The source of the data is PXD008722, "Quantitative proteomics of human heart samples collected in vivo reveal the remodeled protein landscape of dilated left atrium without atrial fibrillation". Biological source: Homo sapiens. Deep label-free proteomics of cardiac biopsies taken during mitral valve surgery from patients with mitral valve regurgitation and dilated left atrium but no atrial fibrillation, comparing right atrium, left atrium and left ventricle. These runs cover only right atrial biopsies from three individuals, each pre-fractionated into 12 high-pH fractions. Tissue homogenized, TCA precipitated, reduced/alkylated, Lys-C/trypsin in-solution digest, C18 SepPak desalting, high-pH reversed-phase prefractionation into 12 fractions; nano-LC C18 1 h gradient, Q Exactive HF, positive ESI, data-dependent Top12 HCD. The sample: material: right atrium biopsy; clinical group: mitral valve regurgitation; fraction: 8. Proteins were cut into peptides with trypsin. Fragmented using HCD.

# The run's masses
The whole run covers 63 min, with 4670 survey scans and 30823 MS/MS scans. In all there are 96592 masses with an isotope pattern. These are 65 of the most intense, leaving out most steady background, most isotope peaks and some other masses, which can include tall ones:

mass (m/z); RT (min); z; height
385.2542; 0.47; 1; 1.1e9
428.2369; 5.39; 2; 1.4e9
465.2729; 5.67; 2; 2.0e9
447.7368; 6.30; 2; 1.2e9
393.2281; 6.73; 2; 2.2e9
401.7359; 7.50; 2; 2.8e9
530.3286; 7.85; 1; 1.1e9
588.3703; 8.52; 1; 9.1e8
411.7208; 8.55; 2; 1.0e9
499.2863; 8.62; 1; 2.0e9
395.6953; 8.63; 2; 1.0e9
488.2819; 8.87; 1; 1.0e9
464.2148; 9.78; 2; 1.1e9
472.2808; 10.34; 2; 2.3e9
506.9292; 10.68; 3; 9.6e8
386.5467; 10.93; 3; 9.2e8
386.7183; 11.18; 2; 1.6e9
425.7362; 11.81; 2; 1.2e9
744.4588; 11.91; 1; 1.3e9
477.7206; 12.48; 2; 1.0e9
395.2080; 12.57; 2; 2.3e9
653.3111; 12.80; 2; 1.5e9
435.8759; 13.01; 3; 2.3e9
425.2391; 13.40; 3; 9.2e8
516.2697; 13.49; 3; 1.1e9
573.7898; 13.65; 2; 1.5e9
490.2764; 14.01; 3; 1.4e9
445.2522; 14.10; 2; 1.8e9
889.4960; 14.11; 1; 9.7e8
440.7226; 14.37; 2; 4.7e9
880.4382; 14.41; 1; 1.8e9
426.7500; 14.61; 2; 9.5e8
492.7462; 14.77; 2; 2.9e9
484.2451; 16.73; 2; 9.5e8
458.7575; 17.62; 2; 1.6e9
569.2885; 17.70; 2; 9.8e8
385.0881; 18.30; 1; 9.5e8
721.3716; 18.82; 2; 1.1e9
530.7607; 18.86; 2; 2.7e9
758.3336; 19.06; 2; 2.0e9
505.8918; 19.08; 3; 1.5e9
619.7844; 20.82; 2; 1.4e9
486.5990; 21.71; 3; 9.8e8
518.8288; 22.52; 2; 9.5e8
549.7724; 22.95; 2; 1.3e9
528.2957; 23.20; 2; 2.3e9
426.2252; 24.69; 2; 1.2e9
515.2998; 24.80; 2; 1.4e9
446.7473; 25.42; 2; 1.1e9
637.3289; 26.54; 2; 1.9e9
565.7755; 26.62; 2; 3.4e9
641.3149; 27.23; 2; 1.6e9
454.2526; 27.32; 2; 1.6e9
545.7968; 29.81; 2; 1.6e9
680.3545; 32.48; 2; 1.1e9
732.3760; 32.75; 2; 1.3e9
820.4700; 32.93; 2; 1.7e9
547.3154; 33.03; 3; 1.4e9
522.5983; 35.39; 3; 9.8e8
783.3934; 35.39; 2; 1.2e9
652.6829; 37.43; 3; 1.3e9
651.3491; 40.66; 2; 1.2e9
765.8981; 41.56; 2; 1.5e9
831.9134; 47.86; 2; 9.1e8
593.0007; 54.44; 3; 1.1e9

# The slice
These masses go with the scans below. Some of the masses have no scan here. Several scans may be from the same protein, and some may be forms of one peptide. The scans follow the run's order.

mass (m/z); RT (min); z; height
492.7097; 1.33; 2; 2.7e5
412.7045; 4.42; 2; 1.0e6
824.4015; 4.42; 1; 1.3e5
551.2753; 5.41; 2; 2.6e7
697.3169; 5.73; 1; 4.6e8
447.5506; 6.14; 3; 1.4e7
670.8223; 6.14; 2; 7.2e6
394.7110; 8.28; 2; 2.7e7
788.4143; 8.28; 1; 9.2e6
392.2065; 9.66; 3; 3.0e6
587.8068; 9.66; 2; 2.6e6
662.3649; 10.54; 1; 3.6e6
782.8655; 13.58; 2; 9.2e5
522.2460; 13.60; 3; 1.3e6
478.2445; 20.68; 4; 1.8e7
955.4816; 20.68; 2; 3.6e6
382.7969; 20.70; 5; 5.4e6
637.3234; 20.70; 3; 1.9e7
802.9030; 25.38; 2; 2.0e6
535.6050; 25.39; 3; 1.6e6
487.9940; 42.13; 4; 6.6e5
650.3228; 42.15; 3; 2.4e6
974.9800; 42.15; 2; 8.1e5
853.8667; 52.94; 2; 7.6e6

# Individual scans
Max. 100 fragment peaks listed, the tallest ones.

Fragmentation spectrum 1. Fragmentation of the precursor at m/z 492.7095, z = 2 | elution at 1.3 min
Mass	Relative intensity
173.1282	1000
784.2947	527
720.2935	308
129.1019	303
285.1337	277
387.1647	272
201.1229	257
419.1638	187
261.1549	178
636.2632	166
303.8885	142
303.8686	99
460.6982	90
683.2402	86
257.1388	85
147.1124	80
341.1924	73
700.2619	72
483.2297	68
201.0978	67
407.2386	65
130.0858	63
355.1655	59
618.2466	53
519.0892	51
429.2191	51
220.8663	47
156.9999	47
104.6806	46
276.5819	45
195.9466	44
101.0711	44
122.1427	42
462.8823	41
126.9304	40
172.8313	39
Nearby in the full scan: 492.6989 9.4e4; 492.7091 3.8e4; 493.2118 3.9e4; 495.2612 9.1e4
Top candidate: TVTC[Carbamidomethyl]M[Oxidation]DNK
Estimated confidence: secure
Source protein: Sushi repeat-containing protein SRPX (SRPX, P78539)
Peaks accounted for:
mz,ion
147.1124,y1 +K
261.1549,y2 +N
683.2402,y5 +C[Carbamidomethyl]M[Oxidation]D
784.2947,y6 +T
201.1229,b2 +TV
129.1019,y1-H2O
130.0858,y1-NH3
720.2935,y6-CH4SO
173.1282,a2

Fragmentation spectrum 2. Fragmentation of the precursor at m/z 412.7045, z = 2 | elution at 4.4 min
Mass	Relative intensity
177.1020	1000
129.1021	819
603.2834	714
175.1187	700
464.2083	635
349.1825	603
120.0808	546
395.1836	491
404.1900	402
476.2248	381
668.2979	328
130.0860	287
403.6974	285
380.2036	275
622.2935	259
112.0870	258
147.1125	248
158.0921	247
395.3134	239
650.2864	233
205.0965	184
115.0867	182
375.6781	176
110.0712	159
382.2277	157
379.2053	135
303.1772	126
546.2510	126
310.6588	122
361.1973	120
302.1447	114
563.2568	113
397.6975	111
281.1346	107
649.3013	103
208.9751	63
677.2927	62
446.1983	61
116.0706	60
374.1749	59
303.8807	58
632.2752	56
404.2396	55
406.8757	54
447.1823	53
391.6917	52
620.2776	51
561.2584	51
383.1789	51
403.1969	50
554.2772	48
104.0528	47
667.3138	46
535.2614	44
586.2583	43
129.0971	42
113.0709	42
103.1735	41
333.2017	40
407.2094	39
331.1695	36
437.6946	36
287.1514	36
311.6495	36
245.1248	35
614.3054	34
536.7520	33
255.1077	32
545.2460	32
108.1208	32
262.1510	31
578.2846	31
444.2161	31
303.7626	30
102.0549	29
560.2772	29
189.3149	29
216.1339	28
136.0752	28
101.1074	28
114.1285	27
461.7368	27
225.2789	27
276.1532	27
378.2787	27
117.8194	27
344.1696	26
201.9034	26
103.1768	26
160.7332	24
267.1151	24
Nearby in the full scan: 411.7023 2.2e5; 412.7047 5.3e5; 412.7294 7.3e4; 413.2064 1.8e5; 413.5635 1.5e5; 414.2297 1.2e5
Top candidate: GFRDSSR
Estimated confidence: secure
Source protein: T-box transcription factor TBX20 (TBX20, Q9UMR3)
Peaks accounted for:
mz,ion
175.1187,y1 +R
262.1510,y2 +S
349.1825,y3 +S
464.2083,y4 +D
310.6588,y5^2 +R
205.0965,b2 +GF
361.1973,b3 +R
476.2248,b4 +D
563.2568,b5 +S
650.2864,b6 +S
158.0921,y1-NH3
245.1248,y2-NH3
331.1695,y3-H2O
446.1983,y4-H2O
447.1823,y4-NH3
603.2834,y5-NH3
302.1447,y5-NH3^2
375.6781,y6-NH3^2
344.1696,b3-NH3
545.2460,b5-H2O
632.2752,b6-H2O
177.1020,a2
333.2017,a3
535.2614,a5
622.2935,a6
403.6974,p-H2O^2
404.1900,p-NH3^2
112.0870,Imm-R-NH3
120.0808,Imm-F

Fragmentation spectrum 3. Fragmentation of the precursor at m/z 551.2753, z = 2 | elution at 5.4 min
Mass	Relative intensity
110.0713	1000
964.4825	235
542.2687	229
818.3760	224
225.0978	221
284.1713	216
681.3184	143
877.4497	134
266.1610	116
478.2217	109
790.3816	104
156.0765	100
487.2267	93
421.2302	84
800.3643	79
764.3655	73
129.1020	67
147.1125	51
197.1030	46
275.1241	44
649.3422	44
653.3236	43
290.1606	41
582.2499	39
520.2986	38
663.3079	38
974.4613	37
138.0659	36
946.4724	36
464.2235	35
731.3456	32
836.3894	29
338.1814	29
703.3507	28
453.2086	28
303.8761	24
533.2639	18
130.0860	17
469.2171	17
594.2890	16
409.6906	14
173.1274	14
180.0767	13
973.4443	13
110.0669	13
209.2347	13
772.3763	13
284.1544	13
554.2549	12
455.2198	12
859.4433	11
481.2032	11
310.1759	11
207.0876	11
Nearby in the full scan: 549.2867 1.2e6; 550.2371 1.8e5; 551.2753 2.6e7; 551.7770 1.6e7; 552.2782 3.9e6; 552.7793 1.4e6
Top candidate: HSIDEVHHK
Estimated confidence: secure
Source protein: A-kinase anchor protein SPHKAP (SPHKAP, Q2M3C7)
Peaks accounted for:
mz,ion
147.1125,y1 +K
284.1713,y2 +H
421.2302,y3 +H
520.2986,y4 +V
649.3422,y5 +E
764.3655,y6 +D
877.4497,y7 +I
964.4825,y8 +S
225.0978,b2 +HS
338.1814,b3 +I
453.2086,b4 +D
582.2499,b5 +E
681.3184,b6 +V
818.3760,b7 +H
409.6906,b7^2
478.2217,b8^2 +H
129.1020,y1-H2O
130.0860,y1-NH3
266.1610,y2-H2O
859.4433,y7-H2O
946.4724,y8-H2O
207.0876,b2-H2O
663.3079,b6-H2O
800.3643,b7-H2O
469.2171,b8-H2O^2
197.1030,a2
554.2549,a5
653.3236,a6
790.3816,a7
542.2687,p-H2O^2
275.1241,internal HH
481.2032,internal DEVH
110.0713,Imm-H

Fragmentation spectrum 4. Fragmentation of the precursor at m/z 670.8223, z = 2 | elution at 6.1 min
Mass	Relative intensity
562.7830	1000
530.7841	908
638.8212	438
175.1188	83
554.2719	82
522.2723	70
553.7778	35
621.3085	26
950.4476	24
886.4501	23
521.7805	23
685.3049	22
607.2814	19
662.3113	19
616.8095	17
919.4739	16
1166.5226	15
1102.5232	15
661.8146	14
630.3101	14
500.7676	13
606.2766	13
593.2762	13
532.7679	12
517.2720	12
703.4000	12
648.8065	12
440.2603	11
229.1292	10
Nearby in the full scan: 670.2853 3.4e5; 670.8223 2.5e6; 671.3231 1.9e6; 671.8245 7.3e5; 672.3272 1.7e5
Top candidate: TDPSVRPM[Oxidation]HER
Estimated confidence: probable
Source protein: OCIA domain-containing protein 1 (OCIAD1, Q9NX40)
Peaks accounted for:
mz,ion
175.1188,y1 +R
685.3049,y5
562.7830,y9^2
1166.5226,b10
621.3085,y5-CH4SO
530.7841,y9-CH4SO^2
553.7778,y9-H2O^2
554.2719,y9-NH3^2
1102.5232,b10-CH4SO
638.8212,p-CH4SO^2
661.8146,p-H2O^2
662.3113,p-NH3^2
440.2603,internal PSVR

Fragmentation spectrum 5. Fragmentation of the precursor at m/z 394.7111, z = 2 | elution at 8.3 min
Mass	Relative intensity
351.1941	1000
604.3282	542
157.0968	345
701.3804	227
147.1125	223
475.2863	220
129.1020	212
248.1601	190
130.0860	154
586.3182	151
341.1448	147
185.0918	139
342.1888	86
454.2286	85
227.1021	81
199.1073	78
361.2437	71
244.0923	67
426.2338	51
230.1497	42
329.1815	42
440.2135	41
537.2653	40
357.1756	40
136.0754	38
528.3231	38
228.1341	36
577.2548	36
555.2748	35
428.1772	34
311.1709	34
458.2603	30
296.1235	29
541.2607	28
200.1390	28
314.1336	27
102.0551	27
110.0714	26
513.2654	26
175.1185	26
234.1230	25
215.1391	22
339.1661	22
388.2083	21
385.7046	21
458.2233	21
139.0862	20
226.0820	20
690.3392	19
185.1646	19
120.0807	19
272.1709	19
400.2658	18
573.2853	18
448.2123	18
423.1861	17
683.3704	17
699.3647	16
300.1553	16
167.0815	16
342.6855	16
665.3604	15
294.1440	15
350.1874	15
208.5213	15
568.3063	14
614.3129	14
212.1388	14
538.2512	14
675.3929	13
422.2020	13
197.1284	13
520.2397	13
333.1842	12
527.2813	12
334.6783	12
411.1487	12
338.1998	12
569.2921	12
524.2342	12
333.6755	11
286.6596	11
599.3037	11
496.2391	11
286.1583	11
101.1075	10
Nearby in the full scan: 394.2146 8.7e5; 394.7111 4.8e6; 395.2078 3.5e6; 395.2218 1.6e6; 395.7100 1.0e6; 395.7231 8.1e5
Top candidate: SPENLTK
Estimated confidence: secure
Source protein: A-kinase anchor protein SPHKAP (SPHKAP, Q2M3C7)
Peaks accounted for:
mz,ion
147.1125,y1 +K
248.1601,y2 +T
361.2437,y3 +L
475.2863,y4 +N
604.3282,y5 +E
701.3804,y6 +P
351.1941,y6^2
185.0918,b2 +SP
314.1336,b3 +E
428.1772,b4 +N
541.2607,b5 +L
129.1020,y1-H2O
130.0860,y1-NH3
230.1497,y2-H2O
458.2603,y4-NH3
586.3182,y5-H2O
683.3704,y6-H2O
342.1888,y6-H2O^2
167.0815,b2-H2O
296.1235,b3-H2O
411.1487,b4-NH3
524.2342,b5-NH3
157.0968,a2
513.2654,a5
385.7046,p-H2O^2
197.1284,internal LT-H2O
199.1073,internal PE-CO
200.1390,internal NL-CO
215.1391,internal LT
226.0820,internal EN-H2O
227.1021,internal PE
228.1341,internal NL
244.0923,internal EN
311.1709,internal NLT-H2O
329.1815,internal NLT
339.1661,internal ENL-H2O
341.1448,internal PEN
357.1756,internal ENL
454.2286,internal PENL
458.2233,internal ENLT
555.2748,internal PENLT
101.1075,Imm-K
102.0551,Imm-E

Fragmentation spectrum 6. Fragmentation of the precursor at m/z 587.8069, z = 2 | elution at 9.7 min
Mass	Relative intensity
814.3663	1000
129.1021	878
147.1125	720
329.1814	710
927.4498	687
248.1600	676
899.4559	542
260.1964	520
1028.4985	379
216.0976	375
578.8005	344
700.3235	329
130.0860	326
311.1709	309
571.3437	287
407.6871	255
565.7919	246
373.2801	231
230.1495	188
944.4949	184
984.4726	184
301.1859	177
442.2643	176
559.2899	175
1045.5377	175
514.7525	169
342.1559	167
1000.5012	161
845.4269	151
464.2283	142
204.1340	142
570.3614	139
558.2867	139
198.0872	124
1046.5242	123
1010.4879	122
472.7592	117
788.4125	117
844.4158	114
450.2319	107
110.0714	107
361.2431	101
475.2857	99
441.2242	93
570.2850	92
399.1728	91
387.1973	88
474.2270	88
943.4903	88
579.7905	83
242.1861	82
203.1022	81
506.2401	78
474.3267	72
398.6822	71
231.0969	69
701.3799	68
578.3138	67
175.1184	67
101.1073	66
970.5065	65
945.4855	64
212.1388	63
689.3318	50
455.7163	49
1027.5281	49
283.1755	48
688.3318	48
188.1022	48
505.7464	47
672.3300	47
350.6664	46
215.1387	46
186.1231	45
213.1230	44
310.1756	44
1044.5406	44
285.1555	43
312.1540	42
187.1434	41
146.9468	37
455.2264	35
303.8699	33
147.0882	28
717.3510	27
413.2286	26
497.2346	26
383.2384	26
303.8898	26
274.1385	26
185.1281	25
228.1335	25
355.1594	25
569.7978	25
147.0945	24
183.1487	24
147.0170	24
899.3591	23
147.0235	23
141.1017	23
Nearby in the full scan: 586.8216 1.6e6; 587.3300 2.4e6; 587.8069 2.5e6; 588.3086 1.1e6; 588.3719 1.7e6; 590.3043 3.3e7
Relative to scan 5, the neutral mass is about 386.19 Da heavier. Recurring here: scan 5's y1, y2, y3, y4 and y6. Moved by the same mass: that scan's b3 to 700.3235 (b6 here), b4 to 814.3663 (b7 here), b5 to 927.4498 (b8 here).
Top candidate: TERSPENLTK
Estimated confidence: secure
Source protein: A-kinase anchor protein SPHKAP (SPHKAP, Q2M3C7)
Peaks accounted for:
mz,ion
147.1125,y1 +K
248.1600,y2 +T
361.2431,y3 +L
475.2857,y4 +N
701.3799,y6 +PE
788.4125,y7 +S
472.7592,y8^2 +R
231.0969,b2 +TE
387.1973,b3 +R
474.2270,b4 +S
700.3235,b6 +PE
350.6664,b6^2
814.3663,b7 +N
407.6871,b7^2
927.4498,b8 +L
464.2283,b8^2
1028.4985,b9 +T
514.7525,b9^2
129.1021,y1-H2O
130.0860,y1-NH3
230.1495,y2-H2O
342.1559,b6-NH3^2
398.6822,b7-H2O^2
399.1728,b7-NH3^2
455.2264,b8-H2O^2
455.7163,b8-NH3^2
1010.4879,b9-H2O
505.7464,b9-H2O^2
506.2401,b9-NH3^2
203.1022,a2
672.3300,a6
899.4559,a8
1000.5012,a9
578.8005,p-H2O^2
187.1434,internal LT-CO
215.1387,internal LT
228.1335,internal NL
311.1709,internal NLT-H2O
329.1814,internal NLT
101.1073,Imm-K

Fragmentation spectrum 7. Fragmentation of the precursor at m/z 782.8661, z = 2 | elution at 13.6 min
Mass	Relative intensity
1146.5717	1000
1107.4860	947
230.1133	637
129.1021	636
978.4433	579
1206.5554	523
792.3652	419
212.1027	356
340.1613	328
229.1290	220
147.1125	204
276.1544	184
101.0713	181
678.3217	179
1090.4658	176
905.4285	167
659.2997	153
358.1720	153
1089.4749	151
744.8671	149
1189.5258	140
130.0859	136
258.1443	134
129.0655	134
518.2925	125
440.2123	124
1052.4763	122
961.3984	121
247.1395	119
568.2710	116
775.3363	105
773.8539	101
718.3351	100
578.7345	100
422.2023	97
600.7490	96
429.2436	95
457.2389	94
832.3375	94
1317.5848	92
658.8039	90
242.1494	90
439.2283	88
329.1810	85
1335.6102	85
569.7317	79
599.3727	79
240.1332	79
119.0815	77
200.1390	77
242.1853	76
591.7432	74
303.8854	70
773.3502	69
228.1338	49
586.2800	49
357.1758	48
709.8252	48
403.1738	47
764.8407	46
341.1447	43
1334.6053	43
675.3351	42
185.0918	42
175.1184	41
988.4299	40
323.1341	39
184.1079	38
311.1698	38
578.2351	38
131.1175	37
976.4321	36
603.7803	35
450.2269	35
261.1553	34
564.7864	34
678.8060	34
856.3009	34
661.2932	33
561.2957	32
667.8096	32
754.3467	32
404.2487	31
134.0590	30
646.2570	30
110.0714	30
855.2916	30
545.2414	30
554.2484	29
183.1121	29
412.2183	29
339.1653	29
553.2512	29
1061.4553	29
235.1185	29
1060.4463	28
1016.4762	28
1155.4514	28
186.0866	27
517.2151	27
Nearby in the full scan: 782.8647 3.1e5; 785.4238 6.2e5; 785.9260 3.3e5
Top candidate: GATQVEWNC[Carbamidomethyl]NKEK at M+1
Estimated confidence: secure
Source protein: A-kinase anchor protein SPHKAP (SPHKAP, Q2M3C7)
Peaks accounted for:
mz,ion
147.1125,y1 +K
276.1544,y2 +E
404.2487,y3 +K
518.2925,y4 +N
678.3217,y5 +C[Carbamidomethyl]
792.3652,y6 +N
978.4433,y7 +W
1107.4860,y8 +E
554.2484,y8^2
1206.5554,y9 +V
603.7803,y9^2
1334.6053,y10 +Q
667.8096,y10^2
718.3351,y11^2 +T
129.0655,b2 +GA
230.1133,b3 +T
358.1720,b4 +Q
457.2389,b5 +V
586.2800,b6 +E
129.1021,y1-H2O
130.0859,y1-NH3
258.1443,y2-H2O
661.2932,y5-NH3
775.3363,y6-NH3
1089.4749,y8-H2O
1090.4658,y8-NH3
545.2414,y8-H2O^2
1189.5258,y9-NH3
1317.5848,y10-NH3
658.8039,y10-H2O^2
659.2997,y10-NH3^2
709.8252,y11-NH3^2
212.1027,b3-H2O
340.1613,b4-H2O
341.1447,b4-NH3
439.2283,b5-H2O
440.2123,b5-NH3
568.2710,b6-H2O
754.3467,b7-H2O
101.0713,a2
429.2436,a5
773.3502,p-H2O^2
773.8539,p-NH3^2
200.1390,internal QV-CO
228.1338,internal QV
311.1698,internal TQV-H2O
329.1810,internal TQV
339.1653,internal QVE-H2O
357.1758,internal QVE
403.1738,internal C[Carbamidomethyl]NK
517.2151,internal NC[Carbamidomethyl]NK
1335.6102,y10 iso1

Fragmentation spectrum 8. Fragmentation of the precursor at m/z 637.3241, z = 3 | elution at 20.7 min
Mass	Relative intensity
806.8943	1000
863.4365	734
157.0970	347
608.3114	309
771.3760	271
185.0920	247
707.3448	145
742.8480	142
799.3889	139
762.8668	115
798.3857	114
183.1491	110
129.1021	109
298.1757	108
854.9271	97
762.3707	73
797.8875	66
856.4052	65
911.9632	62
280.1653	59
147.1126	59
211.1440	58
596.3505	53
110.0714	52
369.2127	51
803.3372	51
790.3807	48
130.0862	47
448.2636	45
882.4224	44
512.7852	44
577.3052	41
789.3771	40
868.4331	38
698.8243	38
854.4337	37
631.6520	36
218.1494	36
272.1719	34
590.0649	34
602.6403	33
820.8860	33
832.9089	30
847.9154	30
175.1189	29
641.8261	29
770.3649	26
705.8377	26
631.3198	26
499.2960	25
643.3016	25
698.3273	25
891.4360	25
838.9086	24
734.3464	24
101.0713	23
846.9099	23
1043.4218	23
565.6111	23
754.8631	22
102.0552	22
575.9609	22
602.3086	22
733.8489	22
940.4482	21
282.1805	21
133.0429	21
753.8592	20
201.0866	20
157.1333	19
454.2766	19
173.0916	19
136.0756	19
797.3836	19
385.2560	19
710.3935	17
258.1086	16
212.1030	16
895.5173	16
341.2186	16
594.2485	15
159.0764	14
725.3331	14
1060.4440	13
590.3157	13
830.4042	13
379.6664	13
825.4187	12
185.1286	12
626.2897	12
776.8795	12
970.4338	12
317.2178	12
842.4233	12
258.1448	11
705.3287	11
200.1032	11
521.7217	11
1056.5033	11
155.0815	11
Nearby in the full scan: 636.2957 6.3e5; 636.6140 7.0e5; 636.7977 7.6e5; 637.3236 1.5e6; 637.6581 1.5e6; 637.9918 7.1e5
Top candidate: SPLAQMEEERREHVAK
Estimated confidence: secure
Source protein: Septin-7 (SEPTIN7, Q16181)
Peaks accounted for:
mz,ion
147.1126,y1 +K
218.1494,y2 +A
317.2178,y3 +V
454.2766,y4 +H
895.5173,y7 +RRE
448.2636,y7^2
512.7852,y8^2 +E
577.3052,y9^2 +E
641.8261,y10^2 +E
707.3448,y11^2 +M
771.3760,y12^2 +Q
806.8943,y13^2 +A
863.4365,y14^2 +L
575.9609,y14^3
911.9632,y15^2 +P
608.3114,y15^3
185.0920,b2 +SP
298.1757,b3 +L
369.2127,b4 +A
846.9099,b14^2
882.4224,b15^2 +A
129.1021,y1-H2O
130.0862,y1-NH3
762.3707,y12-H2O^2
762.8668,y12-NH3^2
797.8875,y13-H2O^2
798.3857,y13-NH3^2
854.4337,y14-H2O^2
854.9271,y14-NH3^2
280.1653,b3-H2O
157.0970,a2
341.2186,a4
631.3198,p-H2O^3
631.6520,p-NH3^3
157.1333,internal LA-CO
183.1491,internal PL-CO
185.1286,internal LA
200.1032,internal AQ
211.1440,internal PL
282.1805,internal PLA
101.0713,Imm-Q
102.0552,Imm-E
110.0714,Imm-H

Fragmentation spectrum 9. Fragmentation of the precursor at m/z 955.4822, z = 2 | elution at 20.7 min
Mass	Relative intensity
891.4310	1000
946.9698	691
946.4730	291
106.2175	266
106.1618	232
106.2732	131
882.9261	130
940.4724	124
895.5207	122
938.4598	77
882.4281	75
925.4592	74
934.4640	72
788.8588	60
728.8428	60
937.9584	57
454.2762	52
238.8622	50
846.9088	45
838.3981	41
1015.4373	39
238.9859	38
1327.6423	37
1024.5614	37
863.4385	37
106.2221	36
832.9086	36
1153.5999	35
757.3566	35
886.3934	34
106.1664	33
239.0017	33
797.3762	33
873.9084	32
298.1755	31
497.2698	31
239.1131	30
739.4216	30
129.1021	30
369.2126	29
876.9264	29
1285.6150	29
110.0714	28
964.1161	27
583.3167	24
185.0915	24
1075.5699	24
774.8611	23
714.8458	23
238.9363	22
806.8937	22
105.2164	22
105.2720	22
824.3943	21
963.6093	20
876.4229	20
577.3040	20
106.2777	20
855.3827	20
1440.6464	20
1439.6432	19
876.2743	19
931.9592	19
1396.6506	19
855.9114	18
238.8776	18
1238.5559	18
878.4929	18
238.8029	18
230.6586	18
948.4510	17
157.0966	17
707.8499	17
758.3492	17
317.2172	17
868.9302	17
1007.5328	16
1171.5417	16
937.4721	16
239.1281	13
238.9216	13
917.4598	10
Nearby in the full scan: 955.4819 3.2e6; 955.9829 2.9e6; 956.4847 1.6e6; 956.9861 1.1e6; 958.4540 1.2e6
Same neutral mass as scan 8, in a different charge state and at about the same time. Recurring here: that scan's b14^2, b15^2, y3, y4, y7, y9^2, y13^2 and y14^2.
Top candidate: SPLAQMEEERREHVAK
Estimated confidence: secure
Source protein: Septin-7 (SEPTIN7, Q16181)
Peaks accounted for:
mz,ion
317.2172,y3 +VAK
454.2762,y4 +H
583.3167,y5 +E
739.4216,y6 +R
895.5207,y7 +R
1024.5614,y8 +E
1153.5999,y9 +E
577.3040,y9^2
806.8937,y13^2
863.4385,y14^2 +L
185.0915,b2 +SP
298.1755,b3 +L
369.2126,b4 +A
497.2698,b5 +Q
757.3566,b7 +ME
886.3934,b8 +E
1015.4373,b9 +E
1171.5417,b10 +R
1327.6423,b11 +R
728.8428,b12^2 +E
797.3762,b13^2 +H
846.9088,b14^2 +V
882.4281,b15^2 +A
129.1021,y1-H2O
878.4929,y7-NH3
1007.5328,y8-NH3
1396.6506,y11-NH3
1439.6432,b12-NH3
788.8588,b13-NH3^2
838.3981,b14-NH3^2
873.9084,b15-NH3^2
157.0966,a2
946.4730,p-H2O^2
946.9698,p-NH3^2
110.0714,Imm-H
882.9261,b15^2 iso1
1440.6464,b12-NH3 iso1

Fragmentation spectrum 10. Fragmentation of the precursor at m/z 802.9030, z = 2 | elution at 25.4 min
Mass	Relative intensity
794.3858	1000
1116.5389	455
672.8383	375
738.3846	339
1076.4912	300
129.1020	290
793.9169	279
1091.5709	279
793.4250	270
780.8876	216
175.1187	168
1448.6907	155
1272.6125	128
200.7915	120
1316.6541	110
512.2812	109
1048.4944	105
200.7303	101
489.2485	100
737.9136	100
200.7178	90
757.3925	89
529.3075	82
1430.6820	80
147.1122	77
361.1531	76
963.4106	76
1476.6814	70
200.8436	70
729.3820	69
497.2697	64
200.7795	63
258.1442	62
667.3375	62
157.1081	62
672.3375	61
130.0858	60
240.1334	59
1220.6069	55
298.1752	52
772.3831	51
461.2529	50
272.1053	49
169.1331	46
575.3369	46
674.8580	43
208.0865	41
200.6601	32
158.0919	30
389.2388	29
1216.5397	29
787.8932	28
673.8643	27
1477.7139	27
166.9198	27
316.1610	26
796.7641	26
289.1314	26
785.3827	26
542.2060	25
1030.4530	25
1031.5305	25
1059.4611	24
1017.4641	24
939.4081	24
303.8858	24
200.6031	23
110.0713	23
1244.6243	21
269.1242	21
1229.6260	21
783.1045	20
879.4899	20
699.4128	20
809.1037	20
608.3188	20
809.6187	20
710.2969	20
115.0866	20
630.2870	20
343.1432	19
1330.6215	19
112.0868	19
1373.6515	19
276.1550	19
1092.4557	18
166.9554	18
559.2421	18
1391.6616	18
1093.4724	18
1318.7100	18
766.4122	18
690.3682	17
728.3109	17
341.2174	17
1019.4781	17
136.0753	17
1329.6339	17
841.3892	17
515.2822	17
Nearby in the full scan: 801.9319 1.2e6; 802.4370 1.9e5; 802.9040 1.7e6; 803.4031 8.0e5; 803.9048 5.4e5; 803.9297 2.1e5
Top candidate: RGSLC[Carbamidomethyl]ATC[Carbamidomethyl]GLPVTGR
Estimated confidence: secure
Source protein: Transforming growth factor beta-1-induced transcript 1 protein (TGFB1I1, O43294)
Peaks accounted for:
mz,ion
175.1187,y1 +R
529.3075,y5
699.4128,y7 +GL
1031.5305,y10 +ATC[Carbamidomethyl]
1391.6616,y13 +SLC[Carbamidomethyl]
1448.6907,y14 +G
963.4106,b9
1076.4912,b10 +L
1272.6125,b12 +PV
1373.6515,b13 +T
1430.6820,b14 +G
157.1081,y1-H2O
158.0919,y1-NH3
316.1610,y3-NH3
512.2812,y5-NH3
1059.4611,b10-NH3
1048.4944,a10
1244.6243,a12
794.3858,p-NH3^2
240.1334,internal GSL-H2O
258.1442,internal GSL
298.1752,internal PVT
343.1432,internal SLC[Carbamidomethyl]-H2O
361.1531,internal SLC[Carbamidomethyl]
112.0868,Imm-R-NH3

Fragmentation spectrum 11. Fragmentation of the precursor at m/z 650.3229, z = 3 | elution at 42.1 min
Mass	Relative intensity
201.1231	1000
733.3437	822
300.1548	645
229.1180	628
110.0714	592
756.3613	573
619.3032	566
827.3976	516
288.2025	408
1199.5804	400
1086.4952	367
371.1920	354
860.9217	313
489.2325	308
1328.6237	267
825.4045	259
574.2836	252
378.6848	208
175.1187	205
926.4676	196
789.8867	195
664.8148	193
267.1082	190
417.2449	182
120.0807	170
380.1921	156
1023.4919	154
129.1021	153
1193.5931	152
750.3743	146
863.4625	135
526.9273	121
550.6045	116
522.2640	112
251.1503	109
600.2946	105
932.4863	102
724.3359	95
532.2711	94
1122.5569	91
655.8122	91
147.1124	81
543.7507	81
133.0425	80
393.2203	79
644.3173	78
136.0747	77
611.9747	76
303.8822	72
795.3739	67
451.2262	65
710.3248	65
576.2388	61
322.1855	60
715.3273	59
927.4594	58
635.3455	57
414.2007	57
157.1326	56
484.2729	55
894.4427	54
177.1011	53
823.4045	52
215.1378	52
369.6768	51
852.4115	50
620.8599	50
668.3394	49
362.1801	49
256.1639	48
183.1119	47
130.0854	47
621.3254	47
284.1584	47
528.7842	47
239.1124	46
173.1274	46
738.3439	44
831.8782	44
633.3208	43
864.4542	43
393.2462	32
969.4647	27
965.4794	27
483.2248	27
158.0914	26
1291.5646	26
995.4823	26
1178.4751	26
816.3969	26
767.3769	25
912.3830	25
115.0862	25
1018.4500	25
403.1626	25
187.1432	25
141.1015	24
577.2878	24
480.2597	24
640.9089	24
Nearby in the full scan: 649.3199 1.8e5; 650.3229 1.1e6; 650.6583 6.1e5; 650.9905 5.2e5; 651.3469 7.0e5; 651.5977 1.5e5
Top candidate: DLAALHEIC[Carbamidomethyl]VAHSDELR
Estimated confidence: secure
Source protein: Ras GTPase-activating protein 1 (RASA1, P20936)
Peaks accounted for:
mz,ion
175.1187,y1 +R
288.2025,y2 +L
417.2449,y3 +E
532.2711,y4 +D
619.3032,y5 +S
756.3613,y6 +H
378.6848,y6^2
827.3976,y7 +A
414.2007,y7^2
926.4676,y8 +V
1086.4952,y9 +C[Carbamidomethyl]
543.7507,y9^2
1199.5804,y10 +I
600.2946,y10^2
1328.6237,y11 +E
664.8148,y11^2
733.3437,y12^2 +H
789.8867,y13^2 +L
825.4045,y14^2 +A
550.6045,y14^3
860.9217,y15^2 +A
574.2836,y15^3
611.9747,y16^3 +L
229.1180,b2 +DL
300.1548,b3 +A
371.1920,b4 +A
484.2729,b5 +L
750.3743,b7 +HE
863.4625,b8 +I
1023.4919,b9 +C[Carbamidomethyl]
1122.5569,b10 +V
1193.5931,b11 +A
158.0914,y1-NH3
738.3439,y6-H2O
369.6768,y6-H2O^2
655.8122,y11-H2O^2
724.3359,y12-H2O^2
816.3969,y14-H2O^2
852.4115,y15-NH3^2
201.1231,a2
644.3173,p-H2O^3
239.1124,internal HE-CO
251.1503,internal LH
256.1639,internal LAA
267.1082,internal HE
322.1855,internal ALH
362.1801,internal LHE-H2O
380.1921,internal LHE
393.2203,internal AALH
403.1626,internal EIC[Carbamidomethyl]
451.2262,internal ALHE
110.0714,Imm-H
133.0425,Imm-C(cam)

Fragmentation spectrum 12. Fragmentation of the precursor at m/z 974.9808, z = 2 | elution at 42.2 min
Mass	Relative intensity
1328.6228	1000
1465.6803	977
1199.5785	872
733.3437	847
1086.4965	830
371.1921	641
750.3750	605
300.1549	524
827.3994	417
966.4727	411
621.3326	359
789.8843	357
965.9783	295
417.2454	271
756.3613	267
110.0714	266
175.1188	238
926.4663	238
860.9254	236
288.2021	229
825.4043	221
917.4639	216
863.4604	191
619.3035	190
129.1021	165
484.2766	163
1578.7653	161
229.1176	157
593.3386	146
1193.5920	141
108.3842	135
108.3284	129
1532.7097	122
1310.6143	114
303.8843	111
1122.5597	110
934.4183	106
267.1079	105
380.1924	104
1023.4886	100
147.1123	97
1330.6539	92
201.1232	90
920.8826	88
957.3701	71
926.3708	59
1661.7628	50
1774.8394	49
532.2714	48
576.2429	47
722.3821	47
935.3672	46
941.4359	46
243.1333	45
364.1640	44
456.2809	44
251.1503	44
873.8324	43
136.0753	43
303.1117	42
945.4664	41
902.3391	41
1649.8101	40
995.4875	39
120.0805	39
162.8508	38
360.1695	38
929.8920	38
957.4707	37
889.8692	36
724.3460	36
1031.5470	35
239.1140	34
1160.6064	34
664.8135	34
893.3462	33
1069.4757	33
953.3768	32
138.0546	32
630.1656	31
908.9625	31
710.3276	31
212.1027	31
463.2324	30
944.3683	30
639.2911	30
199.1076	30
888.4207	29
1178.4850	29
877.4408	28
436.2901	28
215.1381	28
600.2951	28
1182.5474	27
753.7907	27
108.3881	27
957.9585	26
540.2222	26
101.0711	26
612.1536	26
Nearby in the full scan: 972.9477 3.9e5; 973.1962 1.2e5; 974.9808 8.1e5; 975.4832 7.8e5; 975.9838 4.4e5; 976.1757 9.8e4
The same neutral mass as scan 11, in a different charge state and at about the same time. Shared peaks include scan 11's y10, y10^2, y11, y11^2, y12^2, y13^2, y14^2 and y15^2.
Top candidate: DLAALHEIC[Carbamidomethyl]VAHSDELR
Estimated confidence: secure
Source protein: Ras GTPase-activating protein 1 (RASA1, P20936)
Peaks accounted for:
mz,ion
175.1188,y1 +R
288.2021,y2 +L
417.2454,y3 +E
532.2714,y4 +D
619.3035,y5 +S
756.3613,y6 +H
827.3994,y7 +A
926.4663,y8 +V
1086.4965,y9 +C[Carbamidomethyl]
1199.5785,y10 +I
600.2951,y10^2
1328.6228,y11 +E
664.8135,y11^2
1465.6803,y12 +H
733.3437,y12^2
1578.7653,y13 +L
789.8843,y13^2
1649.8101,y14 +A
825.4043,y14^2
860.9254,y15^2 +A
917.4639,y16^2 +L
229.1176,b2 +DL
300.1549,b3 +A
371.1921,b4 +A
484.2766,b5 +L
621.3326,b6 +H
750.3750,b7 +E
863.4604,b8 +I
1023.4886,b9 +C[Carbamidomethyl]
1122.5597,b10 +V
1193.5920,b11 +A
1330.6539,b12 +H
1532.7097,b14 +SD
1661.7628,b15 +E
1774.8394,b16 +L
1069.4757,y9-NH3
1182.5474,y10-NH3
1310.6143,y11-H2O
724.3460,y12-H2O^2
201.1232,a2
456.2809,a5
593.3386,a6
722.3821,a7
965.9783,p-H2O^2
966.4727,p-NH3^2
215.1381,internal EI-CO
239.1140,internal HE-CO
243.1333,internal EI
251.1503,internal LH
267.1079,internal HE
380.1924,internal LHE
540.2222,internal HEIC[Carbamidomethyl]
110.0714,Imm-H

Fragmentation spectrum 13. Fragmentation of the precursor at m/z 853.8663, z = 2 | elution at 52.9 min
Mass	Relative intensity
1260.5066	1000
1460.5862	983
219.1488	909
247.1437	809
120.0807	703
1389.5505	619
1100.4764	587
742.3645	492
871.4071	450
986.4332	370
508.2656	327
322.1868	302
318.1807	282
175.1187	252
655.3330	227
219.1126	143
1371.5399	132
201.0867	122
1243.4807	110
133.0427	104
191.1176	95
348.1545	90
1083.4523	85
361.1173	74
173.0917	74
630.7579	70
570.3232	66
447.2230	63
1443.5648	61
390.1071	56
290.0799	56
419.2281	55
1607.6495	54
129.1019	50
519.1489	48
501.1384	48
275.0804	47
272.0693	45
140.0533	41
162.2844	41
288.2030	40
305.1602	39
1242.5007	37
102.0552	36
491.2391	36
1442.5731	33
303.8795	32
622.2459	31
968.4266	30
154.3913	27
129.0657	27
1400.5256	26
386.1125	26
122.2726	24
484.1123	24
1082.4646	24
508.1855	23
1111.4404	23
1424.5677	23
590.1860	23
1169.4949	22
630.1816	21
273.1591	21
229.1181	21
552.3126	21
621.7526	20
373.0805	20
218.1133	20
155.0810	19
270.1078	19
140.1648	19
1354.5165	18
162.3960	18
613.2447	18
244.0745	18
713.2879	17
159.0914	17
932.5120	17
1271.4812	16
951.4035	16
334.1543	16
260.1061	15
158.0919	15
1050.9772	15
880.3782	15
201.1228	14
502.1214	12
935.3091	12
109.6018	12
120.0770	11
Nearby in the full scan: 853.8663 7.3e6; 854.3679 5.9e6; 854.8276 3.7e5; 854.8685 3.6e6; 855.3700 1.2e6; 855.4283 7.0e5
Top candidate: VFAEC[Carbamidomethyl]NDESFWFR
Estimated confidence: secure
Source protein: OCIA domain-containing protein 1 (OCIAD1, Q9NX40)
Peaks accounted for:
mz,ion
175.1187,y1 +R
322.1868,y2 +F
508.2656,y3 +W
655.3330,y4 +F
742.3645,y5 +S
871.4071,y6 +E
986.4332,y7 +D
1100.4764,y8 +N
1260.5066,y9 +C[Carbamidomethyl]
630.7579,y9^2
1389.5505,y10 +E
1460.5862,y11 +A
1607.6495,y12 +F
247.1437,b2 +VF
318.1807,b3 +A
447.2230,b4 +E
158.0919,y1-NH3
305.1602,y2-NH3
491.2391,y3-NH3
968.4266,y7-H2O
1082.4646,y8-H2O
1083.4523,y8-NH3
1242.5007,y9-H2O
1243.4807,y9-NH3
621.7526,y9-H2O^2
622.2459,y9-NH3^2
1371.5399,y10-H2O
1442.5731,y11-H2O
1443.5648,y11-NH3
219.1488,a2
419.2281,a4
173.0917,internal AE-CO
191.1176,internal FA-CO
201.0867,internal AE
219.1126,internal FA
272.0693,internal EC[Carbamidomethyl]-H2O
275.0804,internal C[Carbamidomethyl]N
290.0799,internal EC[Carbamidomethyl]
334.1543,internal FW
348.1545,internal FAE
361.1173,internal AEC[Carbamidomethyl]
390.1071,internal C[Carbamidomethyl]ND
508.1855,internal FAEC[Carbamidomethyl]
519.1489,internal EC[Carbamidomethyl]ND
102.0552,Imm-E
120.0807,Imm-F
133.0427,Imm-C(cam)
159.0914,Imm-W

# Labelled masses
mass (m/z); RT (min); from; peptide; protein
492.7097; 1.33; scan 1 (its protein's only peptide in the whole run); TVTC[Carbamidomethyl]M[Oxidation]DNK; SRPX (rests on one peptide)
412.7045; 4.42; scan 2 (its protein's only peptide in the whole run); GFRDSSR; TBX20 (rests on one peptide)
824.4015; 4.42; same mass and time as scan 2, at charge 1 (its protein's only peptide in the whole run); GFRDSSR; TBX20 (rests on one peptide)
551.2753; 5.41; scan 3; HSIDEVHHK; SPHKAP
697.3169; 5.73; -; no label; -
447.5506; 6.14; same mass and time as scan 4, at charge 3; TDPSVRPM[Oxidation]HER; OCIAD1
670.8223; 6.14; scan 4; TDPSVRPM[Oxidation]HER; OCIAD1
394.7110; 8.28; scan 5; SPENLTK; SPHKAP
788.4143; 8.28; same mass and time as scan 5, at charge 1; SPENLTK; SPHKAP
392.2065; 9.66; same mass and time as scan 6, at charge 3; TERSPENLTK; SPHKAP
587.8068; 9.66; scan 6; TERSPENLTK; SPHKAP
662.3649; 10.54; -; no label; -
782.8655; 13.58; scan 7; GATQVEWNC[Carbamidomethyl]NKEK at M+1; SPHKAP
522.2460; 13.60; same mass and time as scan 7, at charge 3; GATQVEWNC[Carbamidomethyl]NKEK at M+1; SPHKAP
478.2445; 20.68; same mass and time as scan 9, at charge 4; SPLAQMEEERREHVAK; SEPTIN7
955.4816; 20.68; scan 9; SPLAQMEEERREHVAK; SEPTIN7
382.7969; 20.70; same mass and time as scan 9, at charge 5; SPLAQMEEERREHVAK; SEPTIN7
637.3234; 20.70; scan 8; SPLAQMEEERREHVAK; SEPTIN7
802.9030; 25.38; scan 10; RGSLC[Carbamidomethyl]ATC[Carbamidomethyl]GLPVTGR; TGFB1I1
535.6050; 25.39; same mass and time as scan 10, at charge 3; RGSLC[Carbamidomethyl]ATC[Carbamidomethyl]GLPVTGR; TGFB1I1
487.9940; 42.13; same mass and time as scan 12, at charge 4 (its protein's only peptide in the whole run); DLAALHEIC[Carbamidomethyl]VAHSDELR; RASA1 (rests on one peptide)
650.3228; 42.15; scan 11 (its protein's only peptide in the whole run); DLAALHEIC[Carbamidomethyl]VAHSDELR; RASA1 (rests on one peptide)
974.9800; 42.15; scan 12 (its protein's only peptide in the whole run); DLAALHEIC[Carbamidomethyl]VAHSDELR; RASA1 (rests on one peptide)
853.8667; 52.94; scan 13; VFAEC[Carbamidomethyl]NDESFWFR; OCIAD1

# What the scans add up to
- Scans 3, 5, 6 and 7: 4 peptides of A-kinase anchor protein SPHKAP (SPHKAP, Q2M3C7). These scans cover residues 251-263, 283-292 and 678-686 of its 1700 residues.
- Scans 4 and 13: 2 peptides of OCIA domain-containing protein 1 (OCIAD1, Q9NX40). These scans cover residues 34-46 and 218-228 of its 245 residues.